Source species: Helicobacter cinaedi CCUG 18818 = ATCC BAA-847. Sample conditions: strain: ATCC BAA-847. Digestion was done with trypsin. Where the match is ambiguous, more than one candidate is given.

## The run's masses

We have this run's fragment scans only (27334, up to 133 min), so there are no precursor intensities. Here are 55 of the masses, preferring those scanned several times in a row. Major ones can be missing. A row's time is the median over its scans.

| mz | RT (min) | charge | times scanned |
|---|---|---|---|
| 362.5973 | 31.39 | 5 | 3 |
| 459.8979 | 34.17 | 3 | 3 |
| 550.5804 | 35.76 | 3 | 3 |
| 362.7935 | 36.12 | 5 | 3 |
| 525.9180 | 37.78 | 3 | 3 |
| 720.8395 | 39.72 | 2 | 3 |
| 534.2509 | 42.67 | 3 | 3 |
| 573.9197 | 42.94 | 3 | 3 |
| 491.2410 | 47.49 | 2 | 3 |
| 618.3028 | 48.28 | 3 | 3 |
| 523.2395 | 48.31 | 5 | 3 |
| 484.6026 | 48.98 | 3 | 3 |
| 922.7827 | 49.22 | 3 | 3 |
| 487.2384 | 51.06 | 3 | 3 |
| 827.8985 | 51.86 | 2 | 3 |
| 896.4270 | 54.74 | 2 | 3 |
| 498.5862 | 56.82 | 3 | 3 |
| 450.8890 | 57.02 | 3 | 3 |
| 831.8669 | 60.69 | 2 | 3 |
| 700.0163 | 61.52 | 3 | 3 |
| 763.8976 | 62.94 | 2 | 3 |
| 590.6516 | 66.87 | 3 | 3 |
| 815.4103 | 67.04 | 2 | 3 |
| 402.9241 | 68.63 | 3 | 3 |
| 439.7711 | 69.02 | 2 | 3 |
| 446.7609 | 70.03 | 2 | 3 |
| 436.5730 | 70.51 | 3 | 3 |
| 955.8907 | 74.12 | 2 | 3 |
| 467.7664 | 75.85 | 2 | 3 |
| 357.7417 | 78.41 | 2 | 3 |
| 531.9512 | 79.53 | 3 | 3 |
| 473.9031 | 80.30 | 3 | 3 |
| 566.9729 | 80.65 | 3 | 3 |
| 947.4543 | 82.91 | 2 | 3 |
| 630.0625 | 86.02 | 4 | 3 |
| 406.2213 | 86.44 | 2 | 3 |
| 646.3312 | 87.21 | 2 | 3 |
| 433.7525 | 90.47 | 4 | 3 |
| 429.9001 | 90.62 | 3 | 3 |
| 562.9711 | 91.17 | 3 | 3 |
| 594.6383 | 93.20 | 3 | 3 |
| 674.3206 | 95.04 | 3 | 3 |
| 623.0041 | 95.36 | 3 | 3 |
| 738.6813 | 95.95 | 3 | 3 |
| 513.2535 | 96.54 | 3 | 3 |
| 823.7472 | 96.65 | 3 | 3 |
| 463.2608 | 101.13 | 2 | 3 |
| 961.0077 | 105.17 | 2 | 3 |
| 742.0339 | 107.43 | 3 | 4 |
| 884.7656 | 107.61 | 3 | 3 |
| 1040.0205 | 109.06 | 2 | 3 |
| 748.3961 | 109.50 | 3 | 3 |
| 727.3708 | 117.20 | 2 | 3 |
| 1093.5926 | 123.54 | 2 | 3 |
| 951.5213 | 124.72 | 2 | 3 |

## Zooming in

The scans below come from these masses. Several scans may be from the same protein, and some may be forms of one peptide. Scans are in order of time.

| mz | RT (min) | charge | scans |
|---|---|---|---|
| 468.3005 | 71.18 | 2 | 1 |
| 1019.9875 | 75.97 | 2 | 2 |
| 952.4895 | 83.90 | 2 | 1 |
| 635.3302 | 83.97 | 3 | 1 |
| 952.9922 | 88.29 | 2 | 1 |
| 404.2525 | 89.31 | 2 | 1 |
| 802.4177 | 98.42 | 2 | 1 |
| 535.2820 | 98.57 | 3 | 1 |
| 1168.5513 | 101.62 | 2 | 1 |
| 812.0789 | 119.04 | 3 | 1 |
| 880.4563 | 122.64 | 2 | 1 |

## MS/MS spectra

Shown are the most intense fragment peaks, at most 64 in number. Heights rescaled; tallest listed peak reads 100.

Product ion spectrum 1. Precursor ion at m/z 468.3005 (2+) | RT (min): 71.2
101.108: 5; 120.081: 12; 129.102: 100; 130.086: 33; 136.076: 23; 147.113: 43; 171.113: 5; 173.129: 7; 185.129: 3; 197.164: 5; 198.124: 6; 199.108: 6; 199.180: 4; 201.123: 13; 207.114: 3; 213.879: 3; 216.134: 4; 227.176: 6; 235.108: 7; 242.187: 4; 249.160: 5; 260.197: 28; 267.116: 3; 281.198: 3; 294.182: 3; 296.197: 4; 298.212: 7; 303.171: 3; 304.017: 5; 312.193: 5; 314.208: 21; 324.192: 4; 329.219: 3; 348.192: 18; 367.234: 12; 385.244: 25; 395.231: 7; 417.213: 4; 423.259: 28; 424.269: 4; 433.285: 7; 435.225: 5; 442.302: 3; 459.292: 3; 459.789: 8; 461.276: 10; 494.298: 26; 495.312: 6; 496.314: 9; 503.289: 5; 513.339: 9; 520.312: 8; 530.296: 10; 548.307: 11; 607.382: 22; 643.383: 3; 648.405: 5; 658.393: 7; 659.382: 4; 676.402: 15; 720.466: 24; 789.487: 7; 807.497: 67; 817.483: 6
Possible sequences:
#1 KSLLAYLK - confident, 99%
Protein: Small ribosomal subunit protein uS15 (rpsO, A0AAI8MLC5)
Fragment matches: y1 147.113, y2 260.197, y3 423.259, y4 494.298, y5 607.382, y6 720.466, y7 807.497, b2 216.134, b3 329.219, b4 442.302, b5 513.339, b6 676.402, b7 789.487, y1-H2O 129.102, y1-NH3 130.086, y2-H2O 242.187, b2-H2O 198.124, b2-NH3 199.108, b3-NH3 312.193, b5-NH3 496.314, b6-H2O 658.393, b6-NH3 659.382, a1 101.108, a6 648.405, precursor-H2O++ 459.292, precursor-NH3++ 459.789, SL-CO internal 173.129, LA internal 185.129, LL-CO internal 199.180, SL internal 201.123, AY-CO internal 207.114, LL internal 227.176, AY internal 235.108, SLL-H2O internal 296.197, LLA internal 298.212, SLL internal 314.208, LAY internal 348.192, SLLA internal 385.244, LLAY internal 461.276, imm(Y) 136.076

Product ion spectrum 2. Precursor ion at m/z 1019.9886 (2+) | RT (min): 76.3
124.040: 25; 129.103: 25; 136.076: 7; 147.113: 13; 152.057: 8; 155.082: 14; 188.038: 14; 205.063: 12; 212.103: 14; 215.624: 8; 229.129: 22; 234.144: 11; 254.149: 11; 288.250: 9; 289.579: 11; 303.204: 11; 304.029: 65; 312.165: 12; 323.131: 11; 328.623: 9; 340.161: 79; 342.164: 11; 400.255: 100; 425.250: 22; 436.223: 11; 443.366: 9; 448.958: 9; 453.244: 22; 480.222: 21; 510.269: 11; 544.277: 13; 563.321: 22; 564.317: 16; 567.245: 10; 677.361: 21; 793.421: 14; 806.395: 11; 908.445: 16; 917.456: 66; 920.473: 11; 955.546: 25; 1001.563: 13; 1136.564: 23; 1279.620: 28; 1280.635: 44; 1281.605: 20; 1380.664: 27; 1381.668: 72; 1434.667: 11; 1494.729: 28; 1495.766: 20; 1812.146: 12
Possible sequences: no confident match

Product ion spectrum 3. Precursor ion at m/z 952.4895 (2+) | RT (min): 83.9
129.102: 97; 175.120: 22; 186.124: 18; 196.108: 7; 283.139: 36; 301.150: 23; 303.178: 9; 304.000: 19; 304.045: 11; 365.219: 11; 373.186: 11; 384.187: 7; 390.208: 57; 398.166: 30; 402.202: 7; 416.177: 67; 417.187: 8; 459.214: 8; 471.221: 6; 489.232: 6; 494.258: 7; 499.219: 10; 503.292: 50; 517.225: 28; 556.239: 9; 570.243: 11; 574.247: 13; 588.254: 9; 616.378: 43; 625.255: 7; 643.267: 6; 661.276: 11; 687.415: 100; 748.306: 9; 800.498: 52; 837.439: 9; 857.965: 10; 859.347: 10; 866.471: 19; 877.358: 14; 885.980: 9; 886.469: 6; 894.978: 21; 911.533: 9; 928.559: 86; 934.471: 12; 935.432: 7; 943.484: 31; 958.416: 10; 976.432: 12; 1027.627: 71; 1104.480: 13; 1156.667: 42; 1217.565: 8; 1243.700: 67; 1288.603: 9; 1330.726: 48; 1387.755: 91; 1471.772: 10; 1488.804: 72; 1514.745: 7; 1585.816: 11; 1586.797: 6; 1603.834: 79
Possible sequences:
#1 DGKDTGSSEVQIALLSQR - confident, 99%
Protein: Small ribosomal subunit protein uS15 (rpsO, A0AAI8MLC5)
Fragment matches: y1 175.120, y2 303.178, y3 390.208, y4 503.292, y5 616.378, y6 687.415, y7 800.498, y8 928.559, y9 1027.627, y10 1156.667, y11 1243.700, y12 1330.726, y13 1387.755, y14 1488.804, y15 1603.834, y16++ 866.471, y17++ 894.978, b3 301.150, b4 416.177, b5 517.225, b6 574.247, b7 661.276, b8 748.306, b9 877.358, b10 976.432, b11 1104.480, b12 1217.565, b13 1288.603, y3-NH3 373.186, y8-NH3 911.533, y14-NH3 1471.772, y15-H2O 1585.816, y15-NH3 1586.797, y17-H2O++ 885.980, y17-NH3++ 886.469, b3-H2O 283.139, b4-H2O 398.166, b5-H2O 499.219, b6-H2O 556.239, b7-H2O 643.267, b9-H2O 859.347, b10-H2O 958.416, a5 489.232, precursor-H2O++ 943.484, GK internal 186.124

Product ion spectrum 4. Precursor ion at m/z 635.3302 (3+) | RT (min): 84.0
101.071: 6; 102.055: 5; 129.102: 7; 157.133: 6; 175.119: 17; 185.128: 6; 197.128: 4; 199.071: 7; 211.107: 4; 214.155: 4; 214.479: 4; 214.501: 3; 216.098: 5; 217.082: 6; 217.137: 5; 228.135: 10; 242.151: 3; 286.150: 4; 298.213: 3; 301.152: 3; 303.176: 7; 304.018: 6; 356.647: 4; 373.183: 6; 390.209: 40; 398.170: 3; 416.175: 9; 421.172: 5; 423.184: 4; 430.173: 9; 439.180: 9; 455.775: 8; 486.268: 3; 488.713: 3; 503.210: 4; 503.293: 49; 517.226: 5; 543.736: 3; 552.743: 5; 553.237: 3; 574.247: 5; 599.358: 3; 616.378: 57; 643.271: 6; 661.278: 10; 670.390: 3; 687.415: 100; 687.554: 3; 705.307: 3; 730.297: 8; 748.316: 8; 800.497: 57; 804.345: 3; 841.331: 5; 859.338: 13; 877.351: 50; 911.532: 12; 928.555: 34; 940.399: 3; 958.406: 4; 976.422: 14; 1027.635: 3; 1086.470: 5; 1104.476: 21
Same neutral mass as scan 3, in a different charge state and at about the same time. Shared peaks include scan 3's y1, y2, y3, y4, y5, y6, y7 and y8.
Possible sequences:
#1 DGKDTGSSEVQIALLSQR - confident, 99%
Protein: Small ribosomal subunit protein uS15 (rpsO, A0AAI8MLC5)
Fragment matches: y1 175.119, y2 303.176, y3 390.209, y4 503.293, y5 616.378, y6 687.415, y7 800.497, y8 928.555, b3 301.152, b4 416.175, b5 517.226, b6 574.247, b7 661.278, b8 748.316, b9 877.351, b9++ 439.180, b10 976.422, b10++ 488.713, b11 1104.476, b11++ 552.743, y2-NH3 286.150, y3-NH3 373.183, y4-NH3 486.268, y6-NH3 670.390, y8-NH3 911.532, y8-H2O++ 455.775, b4-H2O 398.170, b7-H2O 643.271, b8-H2O 730.297, b9-H2O 859.338, b9-H2O++ 430.173, b10-H2O 958.406, b11-H2O 1086.470, b11-H2O++ 543.736, IA-CO internal 157.133, IA internal 185.128, DT-H2O internal 199.071, QI-CO internal 214.155, SQ internal 216.098, DT internal 217.082, VQ internal 228.135, QI internal 242.151, IAL internal 298.213, imm(Q) 101.071, imm(E) 102.055

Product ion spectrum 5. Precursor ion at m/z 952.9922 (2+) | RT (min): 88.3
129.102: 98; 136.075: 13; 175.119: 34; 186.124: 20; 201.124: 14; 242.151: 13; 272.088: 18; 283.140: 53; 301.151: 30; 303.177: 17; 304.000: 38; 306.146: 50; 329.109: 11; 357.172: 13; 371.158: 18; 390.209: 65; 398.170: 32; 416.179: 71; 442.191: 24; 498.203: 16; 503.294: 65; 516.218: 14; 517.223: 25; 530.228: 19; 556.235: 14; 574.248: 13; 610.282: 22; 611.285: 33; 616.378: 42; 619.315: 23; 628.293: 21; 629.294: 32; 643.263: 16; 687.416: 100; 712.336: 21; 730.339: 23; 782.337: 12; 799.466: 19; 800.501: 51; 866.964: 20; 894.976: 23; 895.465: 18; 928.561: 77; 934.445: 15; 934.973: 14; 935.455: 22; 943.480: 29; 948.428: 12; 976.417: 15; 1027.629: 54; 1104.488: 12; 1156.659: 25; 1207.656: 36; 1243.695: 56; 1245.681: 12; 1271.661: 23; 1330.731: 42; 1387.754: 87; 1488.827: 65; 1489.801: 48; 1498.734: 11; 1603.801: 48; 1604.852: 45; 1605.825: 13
Possible sequences:
#1 DGKDTGSSEVQIALLSQR at M+1 - confident, 99%
Protein: Small ribosomal subunit protein uS15 (rpsO, A0AAI8MLC5)
Fragment matches: y1 175.119, y2 303.177, y3 390.209, y4 503.294, y5 616.378, y6 687.416, y7 800.501, y8 928.561, y9 1027.629, y10 1156.659, y11 1243.695, y12 1330.731, y13 1387.754, y17++ 894.976, b3 301.151, b4 416.179, b5 517.223, b6 574.248, b10 976.417, b11 1104.488, b3-H2O 283.140, b4-H2O 398.170, b6-H2O 556.235, b7-H2O 643.263, a10 948.428, precursor-H2O++ 943.480, GK internal 186.124, LS internal 201.124, QI internal 242.151

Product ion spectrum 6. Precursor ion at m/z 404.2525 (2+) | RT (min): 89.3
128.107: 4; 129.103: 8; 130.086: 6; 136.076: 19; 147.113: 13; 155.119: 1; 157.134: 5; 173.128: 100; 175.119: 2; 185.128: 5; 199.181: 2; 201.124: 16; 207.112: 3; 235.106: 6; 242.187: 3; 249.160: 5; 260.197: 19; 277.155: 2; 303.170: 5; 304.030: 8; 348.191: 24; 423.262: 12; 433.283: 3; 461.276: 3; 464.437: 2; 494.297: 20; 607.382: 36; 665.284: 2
Relative to scan 1, the neutral mass is about 128.10 Da lighter. The peaks in common include scan 1's y1, y2, y3, y4 and y5. Moved by the same mass: scan 1's b3 to 201.124 (b2 here).
Possible sequences:
#1 SLLAYLK - confident, 99%
Protein: Small ribosomal subunit protein uS15 (rpsO, A0AAI8MLC5)
Fragment matches: y1 147.113, y2 260.197, y3 423.262, y4 494.297, y5 607.382, b2 201.124, y1-H2O 129.103, y1-NH3 130.086, y2-H2O 242.187, a2 173.128, LA-CO internal 157.134, LA internal 185.128, AY-CO internal 207.112, AY internal 235.106, YL-CO internal 249.160, YL internal 277.155, LAY internal 348.191, LLAY internal 461.276, imm(Y) 136.076

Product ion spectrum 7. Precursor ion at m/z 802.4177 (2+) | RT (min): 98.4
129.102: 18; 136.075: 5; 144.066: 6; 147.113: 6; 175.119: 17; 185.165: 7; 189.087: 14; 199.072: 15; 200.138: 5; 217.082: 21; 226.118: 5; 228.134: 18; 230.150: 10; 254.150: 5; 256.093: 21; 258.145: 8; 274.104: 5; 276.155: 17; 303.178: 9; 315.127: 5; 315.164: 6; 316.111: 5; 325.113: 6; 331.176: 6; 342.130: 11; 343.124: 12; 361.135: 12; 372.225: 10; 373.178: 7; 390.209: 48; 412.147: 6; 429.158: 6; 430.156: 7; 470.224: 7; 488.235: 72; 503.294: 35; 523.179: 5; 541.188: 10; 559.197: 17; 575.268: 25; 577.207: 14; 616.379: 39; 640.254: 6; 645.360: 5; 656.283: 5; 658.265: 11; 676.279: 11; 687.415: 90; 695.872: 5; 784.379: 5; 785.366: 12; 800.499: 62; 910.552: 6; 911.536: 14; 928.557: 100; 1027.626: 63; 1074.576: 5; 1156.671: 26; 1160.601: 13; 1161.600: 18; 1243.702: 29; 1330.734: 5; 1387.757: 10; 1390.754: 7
Relative to scan 3, the neutral mass is about 300.14 Da lighter. Recurring here: scan 3's y6, y7, y8, y9, y10, y11, y12 and y13. Moved by the same mass: that scan's b5 to 217.082 (b2 here), b6 to 274.104 (b3 here), b7 to 361.135 (b4 here), b9 to 577.207 (b6 here), b10 to 676.279 (b7 here).
Possible sequences:
#1 DTGSSEVQIALLSQR - confident, 99%
Protein: Small ribosomal subunit protein uS15 (rpsO, A0AAI8MLC5)
Fragment matches: y1 175.119, y2 303.178, y3 390.209, y4 503.294, y5 616.379, y6 687.415, y7 800.499, y8 928.557, y9 1027.626, y10 1156.671, y11 1243.702, y12 1330.734, y13 1387.757, b2 217.082, b3 274.104, b4 361.135, b6 577.207, b7 676.279, y8-H2O 910.552, y8-NH3 911.536, b2-H2O 199.072, b3-H2O 256.093, b4-H2O 343.124, b5-H2O 430.156, b6-H2O 559.197, b7-H2O 658.265, a2 189.087, VQ-CO internal 200.138, VQ internal 228.134

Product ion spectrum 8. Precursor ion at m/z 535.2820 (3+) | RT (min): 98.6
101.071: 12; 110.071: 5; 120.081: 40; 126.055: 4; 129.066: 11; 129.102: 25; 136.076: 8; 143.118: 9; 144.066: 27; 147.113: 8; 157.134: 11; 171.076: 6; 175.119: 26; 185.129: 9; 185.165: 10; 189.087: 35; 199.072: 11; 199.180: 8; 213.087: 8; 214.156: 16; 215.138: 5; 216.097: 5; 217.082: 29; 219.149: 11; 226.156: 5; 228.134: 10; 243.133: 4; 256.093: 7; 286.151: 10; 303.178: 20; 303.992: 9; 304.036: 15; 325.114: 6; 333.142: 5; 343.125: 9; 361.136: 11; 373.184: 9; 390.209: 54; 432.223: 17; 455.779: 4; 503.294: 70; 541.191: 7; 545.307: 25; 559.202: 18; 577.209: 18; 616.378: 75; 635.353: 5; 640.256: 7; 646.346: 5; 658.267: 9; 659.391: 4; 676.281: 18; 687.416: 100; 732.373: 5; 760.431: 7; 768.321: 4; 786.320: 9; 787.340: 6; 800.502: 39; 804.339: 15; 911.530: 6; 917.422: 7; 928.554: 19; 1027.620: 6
The same neutral mass as scan 7, at another charge and at about the same time. The peaks in common include scan 7's y2, y3, y4, y5, y6, y7, y8 and y9.
Possible sequences:
#1 DTGSSEVQIALLSQR - confident, 99%
Protein: Small ribosomal subunit protein uS15 (rpsO, A0AAI8MLC5)
Fragment matches: y1 175.119, y2 303.178, y3 390.209, y4 503.294, y5 616.378, y6 687.416, y7 800.502, y8 928.554, y9 1027.620, b2 217.082, b4 361.136, b6 577.209, b7 676.281, b8 804.339, b9 917.422, y2-NH3 286.151, y3-NH3 373.184, y8-NH3 911.530, y8-H2O++ 455.779, b2-H2O 199.072, b3-H2O 256.093, b4-H2O 343.125, b6-H2O 559.202, b7-H2O 658.267, b8-H2O 786.320, a2 189.087, a4 333.142, IA-CO internal 157.134, IA internal 185.129, SQ internal 216.097, VQ internal 228.134, imm(Q) 101.071

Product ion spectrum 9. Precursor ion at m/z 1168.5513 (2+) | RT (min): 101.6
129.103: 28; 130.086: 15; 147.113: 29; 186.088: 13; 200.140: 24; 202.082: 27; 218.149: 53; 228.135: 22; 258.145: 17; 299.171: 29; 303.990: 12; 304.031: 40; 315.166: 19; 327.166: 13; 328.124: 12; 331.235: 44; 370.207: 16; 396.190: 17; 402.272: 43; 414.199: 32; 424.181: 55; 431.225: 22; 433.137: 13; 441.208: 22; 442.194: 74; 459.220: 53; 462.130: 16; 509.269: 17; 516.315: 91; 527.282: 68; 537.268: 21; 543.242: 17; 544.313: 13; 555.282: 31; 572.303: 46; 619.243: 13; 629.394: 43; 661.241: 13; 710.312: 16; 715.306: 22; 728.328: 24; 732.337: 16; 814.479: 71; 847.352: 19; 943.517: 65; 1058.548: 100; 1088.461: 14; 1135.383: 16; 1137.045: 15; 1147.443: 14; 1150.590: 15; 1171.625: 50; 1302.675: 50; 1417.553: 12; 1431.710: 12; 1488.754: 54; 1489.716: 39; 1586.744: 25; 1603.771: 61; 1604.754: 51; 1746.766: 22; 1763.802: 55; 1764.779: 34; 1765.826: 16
Possible sequences:
#1 IGSSNLC[Carbamidomethyl]N[Deamidated]GEMIDEGQINALAK at M+1 - fairly confident, 90%
Protein: Glutamate 5-kinase (proB, A0AAI8MJA7)
Fragment matches: y1 147.113, y2 218.149, y3 331.235, y4 402.272, y5 516.315, y6 629.394, y8 814.479, y9 943.517, y10 1058.548, y11 1171.625, y12 1302.675, y13 1431.710, y14 1488.754, y15 1603.771, y16 1763.802, b3 258.145, b5 459.220, b6 572.303, b7 732.337, b8 847.352, y1-H2O 129.103, y1-NH3 130.086, y2-H2O 200.140, y15-NH3 1586.744, y16-NH3 1746.766, b4-H2O 327.166, b5-H2O 441.208, b5-NH3 442.194, b6-NH3 555.282, b7-NH3 715.306, b11-NH3 1147.443, a5 431.225, a6 544.313, GQ internal 186.088, SN internal 202.082, NL internal 228.135, GQI internal 299.171, SNL internal 315.166, NALA internal 370.207, N[Deamidated]GEM internal 433.137, C[Carbamidomethyl]N[Deamidated]GE internal 462.130

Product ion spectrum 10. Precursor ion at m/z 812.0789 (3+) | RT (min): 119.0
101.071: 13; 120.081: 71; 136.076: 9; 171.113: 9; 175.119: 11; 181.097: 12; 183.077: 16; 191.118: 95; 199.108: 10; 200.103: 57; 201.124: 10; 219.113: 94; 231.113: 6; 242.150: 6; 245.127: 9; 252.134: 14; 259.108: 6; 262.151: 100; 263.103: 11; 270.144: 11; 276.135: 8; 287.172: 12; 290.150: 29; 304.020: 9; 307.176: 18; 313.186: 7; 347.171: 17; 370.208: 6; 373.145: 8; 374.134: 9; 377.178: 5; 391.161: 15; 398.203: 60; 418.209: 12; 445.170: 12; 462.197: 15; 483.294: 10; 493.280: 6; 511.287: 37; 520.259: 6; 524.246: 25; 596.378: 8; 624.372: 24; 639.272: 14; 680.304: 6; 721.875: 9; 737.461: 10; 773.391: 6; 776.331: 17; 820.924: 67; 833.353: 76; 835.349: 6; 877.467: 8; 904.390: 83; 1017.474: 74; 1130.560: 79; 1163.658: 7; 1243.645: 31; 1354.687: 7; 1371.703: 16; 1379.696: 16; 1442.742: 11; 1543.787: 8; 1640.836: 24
Possible sequences:
#1 AFAQFDIPTAQILLAGHDFDSR at M+1 - confident, 99%
Protein: Glutamate 5-kinase (proB, A0AAI8MJA7)
Fragment matches: y1 175.119, y2 262.151, y3 377.178, y4 524.246, y5 639.272, y6 776.331, y7 833.353, y8 904.390, y9 1017.474, y10 1130.560, y11 1243.645, y12 1371.703, y13 1442.742, y13++ 721.875, y14 1543.787, y15 1640.836, y15++ 820.924, y16++ 877.467, b2 219.113, b3 290.150, b4 418.209, b6 680.304, y2-NH3 245.127, a2 191.118, PT-CO internal 171.113, PT-H2O internal 181.097, PT internal 199.108, AQ internal 200.103, QI internal 242.150, PTA-H2O internal 252.134, FD internal 263.103, PTA internal 270.144, QF internal 276.135, AQI internal 313.186, FAQ internal 347.171, QFD internal 391.161, PTAQ internal 398.203, AQFD internal 462.197, PTAQI internal 511.287, PTAQIL internal 624.372, imm(Q) 101.071, imm(F) 120.081

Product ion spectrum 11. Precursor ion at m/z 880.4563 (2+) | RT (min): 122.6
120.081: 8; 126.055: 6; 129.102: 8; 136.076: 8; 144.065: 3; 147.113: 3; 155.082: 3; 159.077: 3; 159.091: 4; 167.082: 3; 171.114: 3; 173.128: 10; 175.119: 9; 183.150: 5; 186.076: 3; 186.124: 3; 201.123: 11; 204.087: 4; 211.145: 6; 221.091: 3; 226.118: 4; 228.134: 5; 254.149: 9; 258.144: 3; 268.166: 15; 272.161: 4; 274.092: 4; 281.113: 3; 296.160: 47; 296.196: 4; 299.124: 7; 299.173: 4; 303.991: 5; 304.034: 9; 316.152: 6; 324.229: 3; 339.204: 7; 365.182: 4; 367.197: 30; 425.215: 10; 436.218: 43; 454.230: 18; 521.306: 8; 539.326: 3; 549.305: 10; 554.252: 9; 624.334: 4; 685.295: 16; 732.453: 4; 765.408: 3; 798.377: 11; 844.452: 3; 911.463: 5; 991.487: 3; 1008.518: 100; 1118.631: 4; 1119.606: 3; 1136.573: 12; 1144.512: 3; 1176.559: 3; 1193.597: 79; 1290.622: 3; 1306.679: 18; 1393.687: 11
Possible sequences:
#1 [Gln->pyro-Glu]-QALASIGQPLLMESYR - confident, 99%
Protein: Glutamate 5-kinase (proB, A0AAI8MJA7)
Fragment matches: y1 175.119, y3 425.215, y4 554.252, y5 685.295, y6 798.377, y7 911.463, y8 1008.518, y9 1136.573, y10 1193.597, y11 1306.679, b3 296.160, b4 367.197, b5 454.230, b7 624.334, y8-NH3 991.487, y10-NH3 1176.559, b5-H2O 436.218, b6-H2O 549.305, a2 155.082, a3 268.166, a4 339.204, AS internal 159.077, IG internal 171.114, SI-CO internal 173.128, PL-CO internal 183.150, SI internal 201.123, PL internal 211.145, QP internal 226.118, LAS-H2O internal 254.149, SIG internal 258.144, LAS internal 272.161, IGQ internal 299.173, PLL internal 324.229, imm(Y) 136.076

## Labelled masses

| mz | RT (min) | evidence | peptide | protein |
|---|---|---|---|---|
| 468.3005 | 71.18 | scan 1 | KSLLAYLK | rpsO |
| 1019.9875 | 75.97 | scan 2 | unknown | - |
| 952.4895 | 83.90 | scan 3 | DGKDTGSSEVQIALLSQR | rpsO |
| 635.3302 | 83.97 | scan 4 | DGKDTGSSEVQIALLSQR | rpsO |
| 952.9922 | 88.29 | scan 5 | DGKDTGSSEVQIALLSQR at M+1 | rpsO |
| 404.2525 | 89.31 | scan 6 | SLLAYLK | rpsO |
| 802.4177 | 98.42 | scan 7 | DTGSSEVQIALLSQR | rpsO |
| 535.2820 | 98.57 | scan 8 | DTGSSEVQIALLSQR | rpsO |
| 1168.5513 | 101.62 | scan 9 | IGSSNLC[Carbamidomethyl]N[Deamidated]GEMIDEGQINALAK at M+1 | proB |
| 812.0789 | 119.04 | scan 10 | AFAQFDIPTAQILLAGHDFDSR at M+1 | proB |
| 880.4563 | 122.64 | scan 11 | [Gln->pyro-Glu]-QALASIGQPLLMESYR | proB |

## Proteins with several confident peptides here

- Scans 1, 3, 4, 5, 6, 7 and 8: 4 peptides of Small ribosomal subunit protein uS15 (rpsO, A0AAI8MLC5). These scans cover residues 18-35 and 64-71 of its 90 residues.
- Scans 9, 10 and 11: 3 peptides of Glutamate 5-kinase (proB, A0AAI8MJA7). These scans cover residues 10-31, 68-83 and 85-106 of its 273 residues.